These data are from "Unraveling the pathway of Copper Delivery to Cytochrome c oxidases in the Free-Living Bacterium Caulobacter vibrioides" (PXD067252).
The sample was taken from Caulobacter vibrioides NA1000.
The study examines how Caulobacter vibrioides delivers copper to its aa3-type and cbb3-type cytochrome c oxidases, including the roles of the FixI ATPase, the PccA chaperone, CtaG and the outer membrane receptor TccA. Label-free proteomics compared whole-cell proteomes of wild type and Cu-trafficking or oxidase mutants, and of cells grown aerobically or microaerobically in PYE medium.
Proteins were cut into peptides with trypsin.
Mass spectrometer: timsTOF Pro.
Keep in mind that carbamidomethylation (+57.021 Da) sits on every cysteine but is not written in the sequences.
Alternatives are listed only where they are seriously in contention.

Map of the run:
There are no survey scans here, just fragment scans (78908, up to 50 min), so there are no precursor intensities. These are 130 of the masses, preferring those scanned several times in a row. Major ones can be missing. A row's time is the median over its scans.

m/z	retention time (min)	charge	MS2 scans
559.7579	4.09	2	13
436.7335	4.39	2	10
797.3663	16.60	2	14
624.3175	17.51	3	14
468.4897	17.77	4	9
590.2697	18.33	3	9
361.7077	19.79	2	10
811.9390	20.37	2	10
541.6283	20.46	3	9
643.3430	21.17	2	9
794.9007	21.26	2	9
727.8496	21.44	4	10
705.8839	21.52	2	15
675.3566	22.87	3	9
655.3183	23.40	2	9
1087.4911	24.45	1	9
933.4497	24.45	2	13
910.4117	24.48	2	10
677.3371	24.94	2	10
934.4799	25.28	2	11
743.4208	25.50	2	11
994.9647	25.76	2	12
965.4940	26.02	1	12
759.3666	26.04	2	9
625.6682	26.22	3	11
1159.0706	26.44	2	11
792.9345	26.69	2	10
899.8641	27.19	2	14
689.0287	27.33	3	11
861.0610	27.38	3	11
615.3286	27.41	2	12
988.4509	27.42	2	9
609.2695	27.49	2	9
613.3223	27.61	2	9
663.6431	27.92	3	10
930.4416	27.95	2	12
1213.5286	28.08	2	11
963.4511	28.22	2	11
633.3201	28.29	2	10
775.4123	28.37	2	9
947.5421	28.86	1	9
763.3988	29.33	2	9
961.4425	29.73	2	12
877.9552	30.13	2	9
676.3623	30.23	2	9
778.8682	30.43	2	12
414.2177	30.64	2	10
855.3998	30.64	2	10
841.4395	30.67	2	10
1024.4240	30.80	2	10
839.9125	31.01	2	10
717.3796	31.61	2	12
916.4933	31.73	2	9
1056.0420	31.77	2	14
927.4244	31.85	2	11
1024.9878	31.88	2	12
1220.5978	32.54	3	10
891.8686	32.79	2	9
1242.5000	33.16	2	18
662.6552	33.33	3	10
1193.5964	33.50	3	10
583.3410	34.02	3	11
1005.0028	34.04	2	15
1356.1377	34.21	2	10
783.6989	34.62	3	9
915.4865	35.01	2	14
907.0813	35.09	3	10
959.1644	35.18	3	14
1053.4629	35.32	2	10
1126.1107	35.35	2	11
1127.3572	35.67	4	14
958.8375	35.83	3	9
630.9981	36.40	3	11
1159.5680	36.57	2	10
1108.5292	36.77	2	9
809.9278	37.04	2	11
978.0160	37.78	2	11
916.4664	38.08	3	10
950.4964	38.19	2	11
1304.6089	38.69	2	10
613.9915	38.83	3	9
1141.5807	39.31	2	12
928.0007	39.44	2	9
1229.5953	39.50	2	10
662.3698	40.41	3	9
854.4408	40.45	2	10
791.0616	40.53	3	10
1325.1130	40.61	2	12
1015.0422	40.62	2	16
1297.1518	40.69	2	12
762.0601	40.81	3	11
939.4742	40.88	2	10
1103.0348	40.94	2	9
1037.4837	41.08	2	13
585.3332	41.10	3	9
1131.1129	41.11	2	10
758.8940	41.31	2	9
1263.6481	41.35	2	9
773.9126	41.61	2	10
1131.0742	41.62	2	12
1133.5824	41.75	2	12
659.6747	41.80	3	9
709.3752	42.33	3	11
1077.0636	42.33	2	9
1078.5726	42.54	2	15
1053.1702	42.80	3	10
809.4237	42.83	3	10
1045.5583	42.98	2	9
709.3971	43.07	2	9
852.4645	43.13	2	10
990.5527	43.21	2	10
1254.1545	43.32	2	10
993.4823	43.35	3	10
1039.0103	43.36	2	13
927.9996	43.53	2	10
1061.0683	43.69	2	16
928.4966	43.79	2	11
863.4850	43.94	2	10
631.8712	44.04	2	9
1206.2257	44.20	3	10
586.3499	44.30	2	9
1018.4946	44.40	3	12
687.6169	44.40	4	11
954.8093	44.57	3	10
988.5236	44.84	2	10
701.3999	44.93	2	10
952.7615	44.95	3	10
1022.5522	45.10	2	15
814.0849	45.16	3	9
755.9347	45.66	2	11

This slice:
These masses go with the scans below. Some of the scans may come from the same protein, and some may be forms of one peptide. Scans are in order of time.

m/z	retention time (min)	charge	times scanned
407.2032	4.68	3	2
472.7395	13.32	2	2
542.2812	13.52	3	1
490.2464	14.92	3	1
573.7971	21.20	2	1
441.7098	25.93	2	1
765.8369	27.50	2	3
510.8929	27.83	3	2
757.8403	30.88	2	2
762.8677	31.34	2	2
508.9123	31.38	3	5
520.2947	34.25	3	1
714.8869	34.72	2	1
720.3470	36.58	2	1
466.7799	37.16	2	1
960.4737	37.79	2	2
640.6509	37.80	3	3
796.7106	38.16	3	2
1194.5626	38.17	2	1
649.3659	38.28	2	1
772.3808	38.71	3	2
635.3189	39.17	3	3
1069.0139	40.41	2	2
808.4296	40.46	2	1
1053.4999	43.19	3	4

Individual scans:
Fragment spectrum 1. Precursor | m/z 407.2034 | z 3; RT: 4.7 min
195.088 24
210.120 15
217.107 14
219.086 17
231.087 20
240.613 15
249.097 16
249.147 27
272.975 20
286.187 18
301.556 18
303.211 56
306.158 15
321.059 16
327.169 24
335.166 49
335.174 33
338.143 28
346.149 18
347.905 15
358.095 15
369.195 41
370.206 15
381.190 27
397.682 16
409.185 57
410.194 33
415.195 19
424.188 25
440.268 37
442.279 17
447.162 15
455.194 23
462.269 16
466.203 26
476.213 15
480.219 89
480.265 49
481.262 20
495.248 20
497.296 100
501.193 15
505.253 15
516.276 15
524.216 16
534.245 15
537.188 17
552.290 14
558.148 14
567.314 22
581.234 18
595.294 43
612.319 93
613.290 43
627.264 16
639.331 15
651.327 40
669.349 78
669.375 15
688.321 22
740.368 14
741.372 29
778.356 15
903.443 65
Annotated peaks:
y2 +RK	303.21
y3 +H	440.27
y4 +G	497.30
y4(2+)	249.15
y5 +N(deam)	612.32
y6 +G	669.35
y6(2+)	335.17
y7 +A	740.37
b4	409.19
b5 +A	480.22
b5(2+)	240.61
y2-NH3	286.19
y4-NH3	480.27
y5-NH3	595.29
internal-AHE	338.14
Interpretation: AAHEAAGN(deam)GHRK
Chance of being right: 0.99
Source protein: Probable glycine dehydrogenase (decarboxylating) subunit 2 (gcvPB, Q9A354)

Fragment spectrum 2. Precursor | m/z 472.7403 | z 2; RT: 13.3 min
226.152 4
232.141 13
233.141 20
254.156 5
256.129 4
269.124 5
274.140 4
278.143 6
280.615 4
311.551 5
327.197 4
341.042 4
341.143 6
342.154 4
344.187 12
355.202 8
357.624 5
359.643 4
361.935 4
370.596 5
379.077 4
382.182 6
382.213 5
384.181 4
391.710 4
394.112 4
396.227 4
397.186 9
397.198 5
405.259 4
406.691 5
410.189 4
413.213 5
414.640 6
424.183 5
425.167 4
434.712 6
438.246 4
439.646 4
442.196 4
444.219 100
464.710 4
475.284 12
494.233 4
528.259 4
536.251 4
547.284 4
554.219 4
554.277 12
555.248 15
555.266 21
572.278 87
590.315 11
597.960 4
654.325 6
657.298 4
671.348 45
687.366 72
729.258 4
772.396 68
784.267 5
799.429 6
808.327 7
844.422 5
Annotated peaks:
y2 +GR	232.14
y4 +PD	444.22
y5 +Q	572.28
y6 +V	671.35
y7 +T	772.40
b3 +TAT	274.14
y5-NH3	555.25
y6-NH3	654.33
y8-H2O(2+)	413.21
b3-H2O	256.13
b4-H2O	355.20
internal-QPD	341.14
Interpretation: TATVQPDGR
Chance of being right: 0.90
Source protein: Polysaccharide secretin protein hfsD (hfsD, A0A0H3C9A5)

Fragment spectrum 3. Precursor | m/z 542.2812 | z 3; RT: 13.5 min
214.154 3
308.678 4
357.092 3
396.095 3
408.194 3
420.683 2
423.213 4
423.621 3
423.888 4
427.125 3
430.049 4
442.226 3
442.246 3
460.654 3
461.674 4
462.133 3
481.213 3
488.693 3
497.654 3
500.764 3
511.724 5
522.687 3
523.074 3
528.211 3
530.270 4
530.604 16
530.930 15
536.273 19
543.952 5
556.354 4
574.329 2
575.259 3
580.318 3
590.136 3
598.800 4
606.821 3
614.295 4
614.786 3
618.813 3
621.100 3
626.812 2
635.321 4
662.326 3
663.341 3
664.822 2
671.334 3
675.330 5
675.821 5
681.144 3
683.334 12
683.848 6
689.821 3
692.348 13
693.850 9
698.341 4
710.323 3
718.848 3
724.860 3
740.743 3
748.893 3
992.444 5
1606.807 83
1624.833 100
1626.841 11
Annotated peaks:
y5(2+)	308.68
y8(2+) +GGD	423.21
y12(2+)	606.82
y13(2+) +G	635.32
y13(3+)	423.89
y14(2+) +N	692.35
y15(2+) +L	748.89
y13-NH3(2+)	626.81
y14-H2O(2+)	683.33
b11-NH3	992.44
a2	214.15
parent-H2O(3+)	536.27
parent	1624.83
Interpretation: QLNGGRPGGGDEGVRR
Chance of being right: 0.90
Source protein: Cell development regulator SpmY (spmY, A0A0H3C7R4)

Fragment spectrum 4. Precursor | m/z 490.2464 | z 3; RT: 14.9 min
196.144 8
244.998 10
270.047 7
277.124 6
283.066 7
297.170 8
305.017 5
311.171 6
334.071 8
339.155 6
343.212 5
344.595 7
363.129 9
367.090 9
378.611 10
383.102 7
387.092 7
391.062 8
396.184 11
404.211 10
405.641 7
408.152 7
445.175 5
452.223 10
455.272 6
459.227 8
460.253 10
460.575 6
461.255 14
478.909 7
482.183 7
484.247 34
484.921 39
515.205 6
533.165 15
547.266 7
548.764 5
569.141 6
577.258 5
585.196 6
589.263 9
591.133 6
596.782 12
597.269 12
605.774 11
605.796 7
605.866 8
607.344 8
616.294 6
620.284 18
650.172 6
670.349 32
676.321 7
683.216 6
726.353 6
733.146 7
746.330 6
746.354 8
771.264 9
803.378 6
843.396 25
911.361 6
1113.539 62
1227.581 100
Annotated peaks:
y4	460.25
y9	843.40
y12 +GGR	1113.54
y13 +N	1227.58
y12-NH3(2+)	548.76
b4-NH3	396.18
b5-H2O	452.22
parent-H2O(3+)	484.25
Interpretation: QLNGGRPGGGDEGVR
Chance of being right: 0.90
Source protein: Cell development regulator SpmY (spmY, A0A0H3C7R4)

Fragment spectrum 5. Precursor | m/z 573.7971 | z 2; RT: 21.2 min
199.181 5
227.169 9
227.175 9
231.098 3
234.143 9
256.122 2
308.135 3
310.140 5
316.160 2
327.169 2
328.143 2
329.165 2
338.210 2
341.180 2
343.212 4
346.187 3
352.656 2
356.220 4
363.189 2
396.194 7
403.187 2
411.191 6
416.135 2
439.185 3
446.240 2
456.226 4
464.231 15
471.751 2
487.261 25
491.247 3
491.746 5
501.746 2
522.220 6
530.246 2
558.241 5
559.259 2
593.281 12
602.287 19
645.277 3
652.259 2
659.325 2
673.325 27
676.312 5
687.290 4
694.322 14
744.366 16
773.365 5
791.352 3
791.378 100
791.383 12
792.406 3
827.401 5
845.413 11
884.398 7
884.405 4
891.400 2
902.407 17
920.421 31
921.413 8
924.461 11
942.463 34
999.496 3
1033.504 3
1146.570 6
Annotated peaks:
y2 +SK	234.14
y3 +E	363.19
y4 +T	464.23
y5 +E	593.28
y6 +T	694.32
y7 +P	791.38
y7(2+)	396.19
y8 +E	920.42
y9 +I	1033.50
b2 +LI	227.18
b3 +E	356.22
y6-H2O	676.31
y7-H2O	773.37
y8-H2O	902.41
b3-H2O	338.21
a2	199.18
internal-TE	231.10
internal-PTETE	558.24
internal-PTETES	645.28
Interpretation: LIEPTETESK
Chance of being right: 0.99
Source protein: Probable glycine dehydrogenase (decarboxylating) subunit 2 (gcvPB, Q9A354)

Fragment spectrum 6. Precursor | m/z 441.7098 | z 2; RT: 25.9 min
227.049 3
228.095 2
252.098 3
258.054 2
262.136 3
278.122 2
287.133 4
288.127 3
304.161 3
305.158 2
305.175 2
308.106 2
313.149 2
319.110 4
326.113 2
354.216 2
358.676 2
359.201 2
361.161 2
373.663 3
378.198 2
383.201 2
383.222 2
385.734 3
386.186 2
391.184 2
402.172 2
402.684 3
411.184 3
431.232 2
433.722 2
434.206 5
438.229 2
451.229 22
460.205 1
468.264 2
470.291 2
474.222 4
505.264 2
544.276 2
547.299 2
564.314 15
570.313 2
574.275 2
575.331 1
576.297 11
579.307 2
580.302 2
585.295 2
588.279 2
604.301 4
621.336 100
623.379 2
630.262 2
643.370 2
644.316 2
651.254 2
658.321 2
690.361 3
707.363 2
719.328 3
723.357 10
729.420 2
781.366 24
Annotated peaks:
y2 +ER	304.16
y3 +F	451.23
y4 +L	564.31
y5 +G	621.34
y6 +C	781.37
y6(2+)	391.18
b3 +TCG	319.11
y2-NH3	287.13
y3-NH3	434.21
y5-NH3	604.30
Interpretation: TCGLFER
Chance of being right: 0.99
Source protein: Probable glycine dehydrogenase (decarboxylating) subunit 2 (gcvPB, Q9A354)

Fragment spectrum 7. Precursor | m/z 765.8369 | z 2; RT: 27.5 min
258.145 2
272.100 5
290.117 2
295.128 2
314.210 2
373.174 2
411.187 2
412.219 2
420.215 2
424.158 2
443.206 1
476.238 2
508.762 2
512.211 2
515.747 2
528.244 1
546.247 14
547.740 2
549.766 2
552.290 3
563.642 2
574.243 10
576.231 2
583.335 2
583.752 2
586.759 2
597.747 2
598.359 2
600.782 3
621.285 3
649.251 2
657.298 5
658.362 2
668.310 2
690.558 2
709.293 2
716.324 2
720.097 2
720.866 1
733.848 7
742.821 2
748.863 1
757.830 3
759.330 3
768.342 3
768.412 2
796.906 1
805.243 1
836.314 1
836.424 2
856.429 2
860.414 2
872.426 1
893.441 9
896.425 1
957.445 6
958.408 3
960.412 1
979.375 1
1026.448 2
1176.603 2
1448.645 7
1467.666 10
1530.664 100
Annotated peaks:
y8	957.45
y9(2+) +H	547.74
y10(2+) +F	621.29
b3 +MSA	290.12
b5 +FH	574.24
b7 +GQ	759.33
y9-CH4SO(2+)	515.75
a5	546.25
parent	1530.66
Interpretation: MSAFHGQM(ox)GMYVR
Chance of being right: 0.55
Close rivals: MSAFHGQMGM(ox)YVR (prob. 0.35)
Source protein: Probable glycine dehydrogenase (decarboxylating) subunit 2 (gcvPB, Q9A354)

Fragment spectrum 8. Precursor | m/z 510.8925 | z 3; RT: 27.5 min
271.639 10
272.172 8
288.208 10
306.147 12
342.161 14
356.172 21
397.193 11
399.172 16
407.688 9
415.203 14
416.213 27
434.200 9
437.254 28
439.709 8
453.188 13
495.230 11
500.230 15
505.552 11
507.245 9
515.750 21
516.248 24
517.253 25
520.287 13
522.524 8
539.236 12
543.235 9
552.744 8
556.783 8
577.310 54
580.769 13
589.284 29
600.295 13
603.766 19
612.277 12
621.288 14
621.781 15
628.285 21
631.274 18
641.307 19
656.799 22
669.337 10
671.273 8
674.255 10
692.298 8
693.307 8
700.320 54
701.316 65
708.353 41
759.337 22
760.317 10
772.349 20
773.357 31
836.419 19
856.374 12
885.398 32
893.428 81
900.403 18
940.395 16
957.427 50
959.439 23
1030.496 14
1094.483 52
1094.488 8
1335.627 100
Annotated peaks:
y3 +YVR	437.25
y5 +GM(ox)	641.31
y6 +M	772.35
y7 +Q	900.40
y8 +G	957.43
y9 +H	1094.49
y10(2+) +F	621.29
y11(2+) +A	656.80
y12(2+) +S	700.32
b6	631.27
b7 +Q	759.34
y4-CH4SO	520.29
y5-CH4SO	577.31
y6-CH4SO	708.35
y8-CH4SO	893.43
y8-NH3	940.40
y9-CH4SO	1030.50
y9-NH3(2+)	539.24
y10-CH4SO(2+)	589.28
y12-CH4SO	1335.63
internal-SAF	306.15
internal-AFH	356.17
Interpretation: MSAFHGQMGM(ox)YVR
Chance of being right: 0.98
Source protein: Probable glycine dehydrogenase (decarboxylating) subunit 2 (gcvPB, Q9A354)

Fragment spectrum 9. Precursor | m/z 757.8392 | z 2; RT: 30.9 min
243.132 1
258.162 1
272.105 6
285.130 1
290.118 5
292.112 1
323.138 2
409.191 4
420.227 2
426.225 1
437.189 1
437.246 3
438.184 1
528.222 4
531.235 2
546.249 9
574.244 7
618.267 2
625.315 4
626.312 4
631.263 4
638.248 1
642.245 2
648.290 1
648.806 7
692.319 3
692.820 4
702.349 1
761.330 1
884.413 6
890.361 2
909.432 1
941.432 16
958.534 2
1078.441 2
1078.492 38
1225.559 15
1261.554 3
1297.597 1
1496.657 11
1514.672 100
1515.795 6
Relative to scan 8, this peptide measures about 15.99 Da lighter. Shared peaks include scan 8's b6 and y3. Shifted by that mass, divided by the ion's charge: scan 8's y5 to 625.32, y7 to 884.41, y8 to 941.43, y9 to 1078.49, y11(2+) to 648.81.
Annotated peaks:
y3 +YVR	437.25
y5 +GM	625.32
y7 +QM	884.41
y8 +G	941.43
y9 +H	1078.49
y10 +F	1225.56
y11(2+) +A	648.81
y12(2+) +S	692.32
b3 +MSA	290.12
b4 +F	437.19
b5 +H	574.24
b6 +G	631.26
b8 +QM	890.36
b10 +GM	1078.44
y3-NH3	420.23
y9-NH3(2+)	531.24
b3-H2O	272.11
a4	409.19
a5	546.25
parent	1514.67
y12(2+) M+1	692.82
Interpretation: MSAFHGQMGMYVR
Chance of being right: 0.99
Source protein: Probable glycine dehydrogenase (decarboxylating) subunit 2 (gcvPB, Q9A354)

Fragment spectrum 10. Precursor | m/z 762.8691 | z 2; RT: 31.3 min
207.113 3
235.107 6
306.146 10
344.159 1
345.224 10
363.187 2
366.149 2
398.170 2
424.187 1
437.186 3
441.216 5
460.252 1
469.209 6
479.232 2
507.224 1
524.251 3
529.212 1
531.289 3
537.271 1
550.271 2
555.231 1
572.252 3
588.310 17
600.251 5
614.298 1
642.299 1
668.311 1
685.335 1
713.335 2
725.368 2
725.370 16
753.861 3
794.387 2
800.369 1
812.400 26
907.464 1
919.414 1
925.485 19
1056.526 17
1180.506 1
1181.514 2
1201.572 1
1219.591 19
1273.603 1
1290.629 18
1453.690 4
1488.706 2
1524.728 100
Annotated peaks:
y3 +GLR	345.22
y4 +D	460.25
y5 +A	531.29
y6 +G	588.31
y7 +H	725.37
y7(2+)	363.19
y8 +S	812.40
y9 +L	925.49
y10 +M	1056.53
y11 +Y	1219.59
y12 +A	1290.63
y13 +Y	1453.69
b2 +AY	235.11
b3 +A	306.15
b4 +Y	469.21
b5 +M	600.25
b6 +L	713.34
b7 +S	800.37
b11	1180.51
y8-H2O	794.39
y11-H2O	1201.57
y12-NH3	1273.60
b8-H2O	919.41
a2	207.11
a4	441.22
a5	572.25
a6	685.34
parent-H2O(2+)	753.86
parent	1524.73
internal-AYM	366.15
internal-YAY	398.17
internal-AYML	479.23
internal-YAYM	529.21
Interpretation: AYAYMLSHGADGLR
Chance of being right: 0.99
Source protein: Probable glycine dehydrogenase (decarboxylating) subunit 2 (gcvPB, Q9A354)

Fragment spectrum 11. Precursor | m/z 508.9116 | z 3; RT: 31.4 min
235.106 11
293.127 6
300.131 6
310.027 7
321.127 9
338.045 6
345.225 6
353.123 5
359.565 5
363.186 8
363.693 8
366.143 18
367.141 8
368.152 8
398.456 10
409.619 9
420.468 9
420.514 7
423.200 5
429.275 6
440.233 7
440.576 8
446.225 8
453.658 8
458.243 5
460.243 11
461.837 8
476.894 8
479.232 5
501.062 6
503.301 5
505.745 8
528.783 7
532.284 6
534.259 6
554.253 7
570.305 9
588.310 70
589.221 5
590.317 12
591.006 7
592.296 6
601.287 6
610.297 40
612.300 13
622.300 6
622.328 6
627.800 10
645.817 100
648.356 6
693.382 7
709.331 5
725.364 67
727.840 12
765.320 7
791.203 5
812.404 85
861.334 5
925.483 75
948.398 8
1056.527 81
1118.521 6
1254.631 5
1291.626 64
The same neutral mass as scan 10, in a different charge state and at about the same time. Recurring here: scan 10's y3, y4, y6, y7, y7(2+), y8, y9 and y10.
Annotated peaks:
y3 +GLR	345.23
y4 +D	460.24
y6 +GA	588.31
y7 +H	725.36
y7(2+)	363.19
y8 +S	812.40
y9 +L	925.48
y10 +M	1056.53
y11(2+) +Y	610.30
y12(2+) +A	645.82
b2 +AY	235.11
y6-H2O	570.31
y11-H2O(2+)	601.29
internal-AYML	479.23
Interpretation: AYAYMLSHGADGLR
Chance of being right: 0.99
Source protein: Probable glycine dehydrogenase (decarboxylating) subunit 2 (gcvPB, Q9A354)

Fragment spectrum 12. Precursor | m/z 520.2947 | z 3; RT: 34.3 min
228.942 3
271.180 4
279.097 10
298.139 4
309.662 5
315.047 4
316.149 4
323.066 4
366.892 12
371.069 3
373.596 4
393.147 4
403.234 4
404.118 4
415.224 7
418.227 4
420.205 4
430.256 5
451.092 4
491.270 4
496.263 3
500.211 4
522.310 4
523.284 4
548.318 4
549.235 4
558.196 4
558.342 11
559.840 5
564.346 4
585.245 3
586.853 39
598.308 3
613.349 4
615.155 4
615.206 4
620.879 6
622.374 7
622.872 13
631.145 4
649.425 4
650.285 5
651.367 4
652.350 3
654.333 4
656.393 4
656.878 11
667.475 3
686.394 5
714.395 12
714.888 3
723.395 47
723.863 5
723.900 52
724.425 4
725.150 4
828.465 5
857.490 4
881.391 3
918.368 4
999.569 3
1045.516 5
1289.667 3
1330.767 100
Annotated peaks:
y4	564.35
y9(2+)	558.34
y10(2+) +G	586.85
y11(2+) +A	622.37
y12 +S	1330.77
y13(2+) +D	723.40
b3 +LDS	316.15
y2-NH3	271.18
y7-NH3	857.49
y12-H2O(2+)	656.88
y13-H2O(2+)	714.40
y13-NH3(2+)	714.89
b3-H2O	298.14
y13(2+) M+1	723.90
Interpretation: LDSAGQLRPGYLLR
Chance of being right: 0.90
Source protein: Cell development regulator SpmY (spmY, A0A0H3C7R4)

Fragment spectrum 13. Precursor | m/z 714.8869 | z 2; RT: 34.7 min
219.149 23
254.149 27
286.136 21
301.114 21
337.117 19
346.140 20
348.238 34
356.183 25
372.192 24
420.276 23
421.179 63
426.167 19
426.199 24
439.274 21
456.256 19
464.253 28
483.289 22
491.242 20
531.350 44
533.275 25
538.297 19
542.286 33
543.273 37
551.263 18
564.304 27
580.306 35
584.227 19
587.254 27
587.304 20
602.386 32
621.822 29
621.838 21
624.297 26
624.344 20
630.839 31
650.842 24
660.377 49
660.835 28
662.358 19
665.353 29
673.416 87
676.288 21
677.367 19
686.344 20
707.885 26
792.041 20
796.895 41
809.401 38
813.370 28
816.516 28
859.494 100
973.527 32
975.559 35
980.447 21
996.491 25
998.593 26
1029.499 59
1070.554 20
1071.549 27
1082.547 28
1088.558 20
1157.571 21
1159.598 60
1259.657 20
Annotated peaks:
y5	531.35
y6 +A	602.39
y7 +A	673.42
y9 +GE	859.49
y10 +N	973.53
y11 +D	1088.56
y12 +A	1159.60
y12(2+)	580.31
y14(2+) +AV	665.35
b12	1082.55
y11-H2O	1070.55
internal-ADN	301.11
Interpretation: VAVADNGEAALASLK
Chance of being right: 0.99
Source protein: histidine kinase (CCNA_03083, A0A0H3CAQ3)

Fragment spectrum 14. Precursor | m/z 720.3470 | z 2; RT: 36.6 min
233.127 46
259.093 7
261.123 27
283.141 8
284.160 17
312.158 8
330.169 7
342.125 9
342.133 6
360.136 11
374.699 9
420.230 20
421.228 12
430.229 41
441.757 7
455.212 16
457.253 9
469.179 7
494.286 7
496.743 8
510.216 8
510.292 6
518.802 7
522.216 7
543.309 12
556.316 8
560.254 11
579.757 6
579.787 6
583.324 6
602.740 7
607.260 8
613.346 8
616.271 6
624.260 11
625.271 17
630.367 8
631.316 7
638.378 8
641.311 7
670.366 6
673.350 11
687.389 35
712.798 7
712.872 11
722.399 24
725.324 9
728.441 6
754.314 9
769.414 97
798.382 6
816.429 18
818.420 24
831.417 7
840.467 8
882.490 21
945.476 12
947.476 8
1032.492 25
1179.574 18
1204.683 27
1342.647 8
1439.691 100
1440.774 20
Annotated peaks:
y3 +CIK	420.23
y5 +PI	630.37
y6 +G	687.39
y7 +E	816.43
y8 +E	945.48
y9 +S	1032.49
y10 +F	1179.57
y11 +Y	1342.65
b2 +PY	261.12
b5 +FSE	624.26
y5-NH3	613.35
y6-NH3	670.37
a2	233.13
parent	1439.69
Interpretation: PYFSEEGPICIK
Chance of being right: 0.99
Source protein: Acid phosphatase (CCNA_00363, A0A0H3C548)

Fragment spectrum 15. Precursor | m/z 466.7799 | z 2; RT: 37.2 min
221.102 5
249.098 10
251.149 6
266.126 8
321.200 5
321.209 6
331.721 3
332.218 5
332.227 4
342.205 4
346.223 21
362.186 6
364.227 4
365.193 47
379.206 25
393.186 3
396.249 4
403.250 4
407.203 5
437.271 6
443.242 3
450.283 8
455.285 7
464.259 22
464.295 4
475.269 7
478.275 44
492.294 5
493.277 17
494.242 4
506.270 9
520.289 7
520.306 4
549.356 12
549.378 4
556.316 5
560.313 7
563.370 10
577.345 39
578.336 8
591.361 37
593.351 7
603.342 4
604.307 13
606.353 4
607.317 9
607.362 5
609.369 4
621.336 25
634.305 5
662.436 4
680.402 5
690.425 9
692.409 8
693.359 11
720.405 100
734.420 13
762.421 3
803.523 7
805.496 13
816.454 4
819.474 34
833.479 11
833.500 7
Annotated peaks: -
Interpretation: unidentified

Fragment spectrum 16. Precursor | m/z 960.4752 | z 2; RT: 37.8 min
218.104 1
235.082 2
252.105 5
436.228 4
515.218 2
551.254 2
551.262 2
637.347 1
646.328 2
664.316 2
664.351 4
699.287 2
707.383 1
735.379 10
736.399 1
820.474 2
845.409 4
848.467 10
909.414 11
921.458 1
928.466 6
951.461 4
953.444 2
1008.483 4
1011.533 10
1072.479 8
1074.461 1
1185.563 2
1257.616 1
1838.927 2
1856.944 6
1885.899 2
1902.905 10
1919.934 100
Annotated peaks:
y6	699.29
y8 +PL	909.41
y9 +Y	1072.48
y10 +L	1185.56
b2 +NH	252.11
b4 +AI	436.23
b5 +D	551.25
b6 +L	664.35
b7 +A	735.38
b8 +L	848.47
b9 +Y	1011.53
y9-CH4SO	1008.48
b2-NH3	235.08
b6-H2O	646.33
a7	707.38
parent-CH4SO(2+)	928.47
parent-H2O(2+)	951.46
parent	1919.93
Interpretation: NHAIDLALYPLGSCTM(ox)K
Chance of being right: 0.99
Source protein: Probable glycine dehydrogenase (decarboxylating) subunit 2 (gcvPB, Q9A354)

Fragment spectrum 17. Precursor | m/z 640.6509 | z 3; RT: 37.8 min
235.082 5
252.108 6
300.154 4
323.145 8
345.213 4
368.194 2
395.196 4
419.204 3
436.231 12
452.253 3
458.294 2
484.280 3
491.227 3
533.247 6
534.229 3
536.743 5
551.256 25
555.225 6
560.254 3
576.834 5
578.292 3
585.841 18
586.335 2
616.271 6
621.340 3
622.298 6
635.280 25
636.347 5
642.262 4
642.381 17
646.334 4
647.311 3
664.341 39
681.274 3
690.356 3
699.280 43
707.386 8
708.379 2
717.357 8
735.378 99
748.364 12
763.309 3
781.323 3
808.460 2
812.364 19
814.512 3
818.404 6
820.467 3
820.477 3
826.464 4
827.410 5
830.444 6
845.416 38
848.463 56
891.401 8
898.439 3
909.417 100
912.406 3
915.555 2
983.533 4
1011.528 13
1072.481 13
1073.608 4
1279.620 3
The same neutral mass as scan 16, at another charge and at about the same time. Shared peaks include scan 16's b5, b6, b7, b8, b9, y6, y8 and y9.
Annotated peaks:
y3 +TM(ox)K	395.20
y4 +C	555.23
y5 +S	642.26
y6 +G	699.28
y7 +L	812.36
y8 +P	909.42
y9 +Y	1072.48
y9(2+)	536.74
b2 +NH	252.11
b3 +A	323.15
b4 +I	436.23
b5 +D	551.26
b6 +L	664.34
b7 +A	735.38
b7(2+)	368.19
b8 +L	848.46
b9 +Y	1011.53
y4-CH4SO	491.23
y6-CH4SO	635.28
y6-H2O	681.27
y7-CH4SO	748.36
y8-CH4SO	845.42
y8-H2O	891.40
b2-NH3	235.08
b4-NH3	419.20
b5-H2O	533.25
b5-NH3	534.23
b6-H2O	646.33
b6-NH3	647.31
b8-H2O	830.44
a6	636.35
a7	707.39
a8	820.47
a9	983.53
internal-AID	300.15
Interpretation: NHAIDLALYPLGSCTM(ox)K
Chance of being right: 0.99
Source protein: Probable glycine dehydrogenase (decarboxylating) subunit 2 (gcvPB, Q9A354)

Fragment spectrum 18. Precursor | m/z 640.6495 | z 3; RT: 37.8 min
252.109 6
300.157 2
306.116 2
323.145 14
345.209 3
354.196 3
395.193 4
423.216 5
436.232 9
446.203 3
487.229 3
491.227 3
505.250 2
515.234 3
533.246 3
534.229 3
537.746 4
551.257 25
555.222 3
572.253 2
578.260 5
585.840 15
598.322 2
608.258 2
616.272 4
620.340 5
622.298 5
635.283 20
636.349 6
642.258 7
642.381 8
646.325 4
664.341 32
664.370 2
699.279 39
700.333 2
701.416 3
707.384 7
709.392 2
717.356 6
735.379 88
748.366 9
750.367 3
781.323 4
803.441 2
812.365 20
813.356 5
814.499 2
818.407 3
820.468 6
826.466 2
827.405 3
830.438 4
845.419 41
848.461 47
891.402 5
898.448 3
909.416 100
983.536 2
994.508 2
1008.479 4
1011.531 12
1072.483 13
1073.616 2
The same precursor as scan 17 and at about the same time. Shared peaks include scan 17's b9, y3, y4, y5, y6, y7, y8 and y9.
Annotated peaks:
y3 +TM(ox)K	395.19
y4 +C	555.22
y5 +S	642.26
y6 +G	699.28
y7 +L	812.37
y8 +P	909.42
y9 +Y	1072.48
b2 +NH	252.11
b3 +A	323.15
b4 +I	436.23
b5 +D	551.26
b6 +L	664.34
b7 +A	735.38
b8 +L	848.46
b9 +Y	1011.53
y4-CH4SO	491.23
y5-CH4SO	578.26
y6-CH4SO	635.28
y7-CH4SO	748.37
y8-CH4SO	845.42
y8-H2O	891.40
y8-H2O(2+)	446.20
y9-CH4SO	1008.48
b3-NH3	306.12
b5-H2O	533.25
b5-NH3	534.23
b6-H2O	646.33
b9-NH3	994.51
a6	636.35
a7	707.38
a8	820.47
a9	983.54
internal-AID	300.16
internal-PLGSCT	616.27
Interpretation: NHAIDLALYPLGSCTM(ox)K
Chance of being right: 0.99
Source protein: Probable glycine dehydrogenase (decarboxylating) subunit 2 (gcvPB, Q9A354)

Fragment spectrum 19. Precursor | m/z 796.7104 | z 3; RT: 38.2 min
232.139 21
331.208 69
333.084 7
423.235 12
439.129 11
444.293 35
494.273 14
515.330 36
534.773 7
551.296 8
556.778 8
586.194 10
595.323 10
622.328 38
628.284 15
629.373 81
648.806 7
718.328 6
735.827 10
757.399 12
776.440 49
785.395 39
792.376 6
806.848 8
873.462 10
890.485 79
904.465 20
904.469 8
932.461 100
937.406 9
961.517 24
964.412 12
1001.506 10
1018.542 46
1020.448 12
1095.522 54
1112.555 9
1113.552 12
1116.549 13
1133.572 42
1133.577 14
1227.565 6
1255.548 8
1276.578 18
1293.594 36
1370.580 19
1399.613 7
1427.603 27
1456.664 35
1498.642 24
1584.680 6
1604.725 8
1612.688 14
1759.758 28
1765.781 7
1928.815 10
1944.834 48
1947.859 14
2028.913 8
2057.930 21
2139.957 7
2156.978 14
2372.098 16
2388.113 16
Annotated peaks:
y2 +GR	232.14
y3 +V	331.21
y4 +I	444.29
y5 +A	515.33
y6 +N	629.37
y7 +F	776.44
y8 +N	890.49
y9 +A	961.52
y10 +G	1018.54
y11 +D	1133.57
y12 +C	1293.59
y13 +Y	1456.66
b4	423.24
b5 +A	494.27
b6 +G	551.30
b7 +A	622.33
b8 +Y	785.40
b9 +F	932.46
b10 +Y	1095.52
b11 +C	1255.55
b11(2+)	628.28
b12 +D	1370.58
b13 +G	1427.60
b14 +A	1498.64
b15 +N	1612.69
b15(2+)	806.85
b16 +F	1759.76
b17(2+) +N	937.41
b18 +A	1944.83
b19 +I	2057.93
b20 +V	2156.98
y8-NH3	873.46
y10-NH3	1001.51
y11-NH3	1116.55
y12-NH3	1276.58
y18-H2O	1947.86
b18-NH3(2+)	964.41
b19-H2O(2+)	1020.45
b20-NH3	2139.96
a8	757.40
a9	904.47
a11	1227.57
a13	1399.61
parent	2388.11
internal-CDG	333.08
internal-YCD	439.13
internal-FYCD	586.19
Interpretation: LTHAAGAYFYCDGANFNAIVGR
Chance of being right: 0.99
Source protein: Probable glycine dehydrogenase (decarboxylating) subunit 2 (gcvPB, Q9A354)

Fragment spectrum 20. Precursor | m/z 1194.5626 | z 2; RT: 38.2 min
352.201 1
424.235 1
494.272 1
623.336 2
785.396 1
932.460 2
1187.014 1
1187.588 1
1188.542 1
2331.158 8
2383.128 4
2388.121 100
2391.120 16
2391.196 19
The same neutral mass as scan 19, at another charge and at about the same time. Shared peaks include that scan's b5, b8 and b9.
Annotated peaks:
b3 +LTH	352.20
b5 +AA	494.27
b8 +GAY	785.40
b9 +F	932.46
parent	2388.12
Interpretation: LTHAAGAYFYCDGANFNAIVGR
Chance of being right: 0.60
Source protein: Probable glycine dehydrogenase (decarboxylating) subunit 2 (gcvPB, Q9A354), if the peptide is right

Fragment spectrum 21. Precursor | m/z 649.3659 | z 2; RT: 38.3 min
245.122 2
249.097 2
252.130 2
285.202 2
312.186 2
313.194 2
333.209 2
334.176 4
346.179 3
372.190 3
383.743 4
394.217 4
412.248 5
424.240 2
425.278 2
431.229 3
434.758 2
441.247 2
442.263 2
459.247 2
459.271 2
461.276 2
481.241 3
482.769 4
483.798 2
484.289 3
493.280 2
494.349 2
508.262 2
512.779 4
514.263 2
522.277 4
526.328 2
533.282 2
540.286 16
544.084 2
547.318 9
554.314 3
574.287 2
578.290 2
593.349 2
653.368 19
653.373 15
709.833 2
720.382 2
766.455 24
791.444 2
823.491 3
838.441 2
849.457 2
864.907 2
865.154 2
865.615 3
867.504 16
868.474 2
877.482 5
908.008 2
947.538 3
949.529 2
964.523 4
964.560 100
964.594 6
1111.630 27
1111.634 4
Annotated peaks:
y4	540.29
y5 +L	653.37
y6 +I	766.46
y7 +T	867.50
y8 +P	964.56
y9 +F	1111.63
b3 +SVF	334.18
b4 +P	431.23
b9(2+)	512.78
y3-NH3	394.22
y4-H2O	522.28
y8-NH3	947.54
y9-H2O(2+)	547.32
b5-H2O	514.26
internal-FPT	346.18
internal-PTIL	425.28
internal-ILEH	493.28
Interpretation: SVFPTILEHVR
Chance of being right: 0.99
Source protein: Cell development regulator SpmY (spmY, A0A0H3C7R4)

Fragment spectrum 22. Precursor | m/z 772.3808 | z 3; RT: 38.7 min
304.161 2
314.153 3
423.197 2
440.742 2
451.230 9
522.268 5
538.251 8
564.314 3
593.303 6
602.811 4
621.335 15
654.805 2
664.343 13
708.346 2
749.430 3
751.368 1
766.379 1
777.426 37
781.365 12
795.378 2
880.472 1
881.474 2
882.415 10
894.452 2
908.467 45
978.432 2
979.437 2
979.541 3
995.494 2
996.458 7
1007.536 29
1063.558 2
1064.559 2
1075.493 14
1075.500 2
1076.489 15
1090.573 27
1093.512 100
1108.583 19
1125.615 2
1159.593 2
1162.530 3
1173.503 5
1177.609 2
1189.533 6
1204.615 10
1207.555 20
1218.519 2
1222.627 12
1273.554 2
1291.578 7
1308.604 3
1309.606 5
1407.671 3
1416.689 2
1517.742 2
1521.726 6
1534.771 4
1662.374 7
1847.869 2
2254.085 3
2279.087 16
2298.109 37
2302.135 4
Against scan 6, the neutral mass is about 1432.72 Da heavier. The peaks in common include scan 6's y2, y3, y4, y5 and y6.
Annotated peaks:
y2 +ER	304.16
y3 +F	451.23
y4 +L	564.31
y5 +G	621.34
y6 +C	781.37
y7 +T	882.42
y8 +N	996.46
y9 +P	1093.51
y10 +N	1207.56
y11 +T	1308.60
y11(2+)	654.81
y12 +V	1407.67
b4	423.20
b5 +V	522.27
b6 +A	593.30
b7 +A	664.34
b8 +I	777.43
b9 +M	908.47
b10 +V	1007.54
b11 +T	1108.58
b12 +N	1222.63
b15 +PNT	1534.77
y8-NH3	979.44
y9-H2O	1075.50
y9-NH3	1076.49
y9-H2O(2+)	538.25
y10-H2O	1189.53
y11-NH3	1291.58
b11-H2O	1090.57
b12-H2O	1204.62
b12-H2O(2+)	602.81
b14-NH3	1416.69
b15-NH3	1517.74
b18-NH3	1847.87
a8	749.43
a9	880.47
a10	979.54
parent-H2O(3+)	766.38
y11 M+1	1309.61
Interpretation: LGDHVAAIMVTNPNTCGLFER
Chance of being right: 0.99
Source protein: Probable glycine dehydrogenase (decarboxylating) subunit 2 (gcvPB, Q9A354)

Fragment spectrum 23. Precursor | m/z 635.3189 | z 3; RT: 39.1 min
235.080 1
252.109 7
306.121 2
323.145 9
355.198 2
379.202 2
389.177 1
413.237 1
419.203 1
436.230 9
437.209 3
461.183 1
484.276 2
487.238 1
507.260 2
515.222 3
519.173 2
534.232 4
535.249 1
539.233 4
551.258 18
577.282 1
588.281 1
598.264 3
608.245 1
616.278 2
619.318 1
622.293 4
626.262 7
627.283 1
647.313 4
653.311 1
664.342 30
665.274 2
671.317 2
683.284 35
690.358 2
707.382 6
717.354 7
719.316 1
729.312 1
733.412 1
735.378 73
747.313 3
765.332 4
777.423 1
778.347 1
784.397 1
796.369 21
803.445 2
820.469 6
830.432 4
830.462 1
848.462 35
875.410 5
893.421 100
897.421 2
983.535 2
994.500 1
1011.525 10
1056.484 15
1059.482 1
Relative to scan 18, this peptide measures about 15.99 Da lighter. Recurring here: that scan's b2, b3, b4, b5, b6, b7, b8 and b9. Shifted by that mass: that scan's y3 to 379.20, y4 to 539.23, y5 to 626.26, y6 to 683.28, y7 to 796.37.
Annotated peaks:
y3 +TMK	379.20
y4 +C	539.23
y5 +S	626.26
y6 +G	683.28
y7 +L	796.37
y8 +P	893.42
y9 +Y	1056.48
b2 +NH	252.11
b3 +A	323.15
b4 +I	436.23
b5 +D	551.26
b6 +L	664.34
b7 +A	735.38
b8 +L	848.46
b9 +Y	1011.53
y6-H2O	665.27
y8-H2O	875.41
b2-NH3	235.08
b3-NH3	306.12
b4-NH3	419.20
b5-NH3	534.23
b6-NH3	647.31
b9-NH3	994.50
a7	707.38
a8	820.47
a9	983.54
internal-PLGS	355.20
internal-AIDL	413.24
internal-PLGSCT	616.28
Interpretation: NHAIDLALYPLGSCTMK
Chance of being right: 0.99
Source protein: Probable glycine dehydrogenase (decarboxylating) subunit 2 (gcvPB, Q9A354)

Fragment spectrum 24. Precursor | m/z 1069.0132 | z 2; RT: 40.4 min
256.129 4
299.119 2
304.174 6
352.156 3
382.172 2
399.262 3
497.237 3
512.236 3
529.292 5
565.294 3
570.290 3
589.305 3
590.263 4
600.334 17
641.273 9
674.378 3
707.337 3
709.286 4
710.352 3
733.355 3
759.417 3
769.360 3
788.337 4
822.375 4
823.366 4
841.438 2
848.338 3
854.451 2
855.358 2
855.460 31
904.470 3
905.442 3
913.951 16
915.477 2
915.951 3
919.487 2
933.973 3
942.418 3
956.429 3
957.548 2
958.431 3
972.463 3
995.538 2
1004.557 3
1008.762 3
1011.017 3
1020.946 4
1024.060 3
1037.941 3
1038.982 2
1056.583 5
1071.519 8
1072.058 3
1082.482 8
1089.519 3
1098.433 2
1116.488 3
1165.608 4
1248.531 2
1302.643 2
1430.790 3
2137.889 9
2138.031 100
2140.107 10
Annotated peaks:
y5	600.33
y8 +PSA	855.46
y17(2+)	913.95
b6	709.29
b7 +I	822.38
y17-NH3(2+)	905.44
Interpretation: FYPGDEIEMTVPSAPELNK
Chance of being right: 0.90
Source protein: Polysaccharide secretin protein hfsD (hfsD, A0A0H3C9A5)

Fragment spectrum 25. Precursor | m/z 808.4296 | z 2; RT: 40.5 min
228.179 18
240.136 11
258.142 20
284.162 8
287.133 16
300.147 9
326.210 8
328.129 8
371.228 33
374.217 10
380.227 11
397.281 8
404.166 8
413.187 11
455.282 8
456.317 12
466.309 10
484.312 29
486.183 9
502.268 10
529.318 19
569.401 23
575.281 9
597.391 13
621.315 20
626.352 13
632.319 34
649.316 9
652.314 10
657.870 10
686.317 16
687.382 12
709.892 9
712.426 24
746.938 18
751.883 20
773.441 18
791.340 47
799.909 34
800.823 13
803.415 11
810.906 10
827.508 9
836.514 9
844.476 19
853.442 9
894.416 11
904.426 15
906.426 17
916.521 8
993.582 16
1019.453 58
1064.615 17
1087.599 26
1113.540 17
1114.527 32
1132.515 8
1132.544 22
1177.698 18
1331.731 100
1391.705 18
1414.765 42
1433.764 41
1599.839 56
Annotated peaks:
y3 +QAR	374.22
y5 +AG	502.27
y7 +CE	791.34
y8 +L	904.43
y9 +D	1019.45
y10 +I	1132.54
y14(2+)	751.88
b4	371.23
b5 +I	484.31
b6 +I	597.39
b7 +D	712.43
y10-H2O	1114.53
b5-H2O	466.31
a5	456.32
a6	569.40
parent-NH3(2+)	799.91
internal-LSG	258.14
internal-IIDL	455.28
Interpretation: LLSGIIDLCEAGQAR
Chance of being right: 0.99
Source protein: Cell development regulator SpmY (spmY, A0A0H3C7R4)
Looks chimeric with: ANTPFTAAADIDLAVK/2 at m/z 809.43, with b3 287.13, y7 773.44, y8 844.48, y11 1087.60

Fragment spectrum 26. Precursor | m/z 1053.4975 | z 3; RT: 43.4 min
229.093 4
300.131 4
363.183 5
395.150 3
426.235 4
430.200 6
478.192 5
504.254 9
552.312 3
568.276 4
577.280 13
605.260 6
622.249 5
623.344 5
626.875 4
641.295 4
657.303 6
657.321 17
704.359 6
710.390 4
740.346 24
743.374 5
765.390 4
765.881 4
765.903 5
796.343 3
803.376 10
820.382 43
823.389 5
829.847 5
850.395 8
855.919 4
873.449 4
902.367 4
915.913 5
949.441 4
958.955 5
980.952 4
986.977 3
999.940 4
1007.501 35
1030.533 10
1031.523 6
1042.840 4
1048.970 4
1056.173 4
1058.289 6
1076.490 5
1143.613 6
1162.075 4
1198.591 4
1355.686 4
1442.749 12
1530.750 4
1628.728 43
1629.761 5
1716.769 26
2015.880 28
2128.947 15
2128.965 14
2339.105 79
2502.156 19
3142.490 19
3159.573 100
Annotated peaks: -
Interpretation: unidentified

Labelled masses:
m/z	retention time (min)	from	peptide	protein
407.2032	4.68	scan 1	AAHEAAGN(deam)GHRK	gcvPB
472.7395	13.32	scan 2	TATVQPDGR	hfsD
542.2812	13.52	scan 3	QLNGGRPGGGDEGVRR	spmY
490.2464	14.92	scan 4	QLNGGRPGGGDEGVR	spmY
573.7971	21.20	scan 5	LIEPTETESK	gcvPB
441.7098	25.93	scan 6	TCGLFER	gcvPB
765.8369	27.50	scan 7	MSAFHGQM(ox)GMYVR (site uncertain)	gcvPB
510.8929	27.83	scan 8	MSAFHGQMGM(ox)YVR	gcvPB
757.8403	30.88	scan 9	MSAFHGQMGMYVR	gcvPB
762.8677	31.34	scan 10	AYAYMLSHGADGLR	gcvPB
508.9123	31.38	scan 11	AYAYMLSHGADGLR	gcvPB
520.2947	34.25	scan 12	LDSAGQLRPGYLLR	spmY
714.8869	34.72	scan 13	VAVADNGEAALASLK	histidine kinase (A0A0H3CAQ3)
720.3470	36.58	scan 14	PYFSEEGPICIK	Acid phosphatase (A0A0H3C548)
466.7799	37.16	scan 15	not assigned	-
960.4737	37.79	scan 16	NHAIDLALYPLGSCTM(ox)K	gcvPB
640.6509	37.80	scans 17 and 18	NHAIDLALYPLGSCTM(ox)K	gcvPB
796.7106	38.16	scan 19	LTHAAGAYFYCDGANFNAIVGR	gcvPB
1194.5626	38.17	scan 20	LTHAAGAYFYCDGANFNAIVGR (uncertain)	gcvPB, if the peptide is right
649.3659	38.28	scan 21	SVFPTILEHVR	spmY
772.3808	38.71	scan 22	LGDHVAAIMVTNPNTCGLFER	gcvPB
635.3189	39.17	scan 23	NHAIDLALYPLGSCTMK	gcvPB
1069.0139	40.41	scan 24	FYPGDEIEMTVPSAPELNK	hfsD
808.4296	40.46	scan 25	LLSGIIDLCEAGQAR	spmY
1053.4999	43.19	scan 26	not assigned	-

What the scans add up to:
- Scans 1, 5, 6, 7, 8, 9, 10, 11, 16, 17, 18, 19, 22 and 23: 8 peptides of Probable glycine dehydrogenase (decarboxylating) subunit 2 (gcvPB, Q9A354). These scans cover residues 90-106, 176-187, 230-250, 258-279, 352-378 and 454-463 of its 524 residues. Scan 20 may belong here too.
- Scans 2 and 24: 2 peptides of Polysaccharide secretin protein hfsD (hfsD, A0A0H3C9A5). These scans cover residues 58-85 of its 246 residues.
- Scans 3, 4, 12, 21 and 25: 5 peptides of Cell development regulator SpmY (spmY, A0A0H3C7R4). These scans cover residues 15-29, 249-262 and 311-337 of its 361 residues.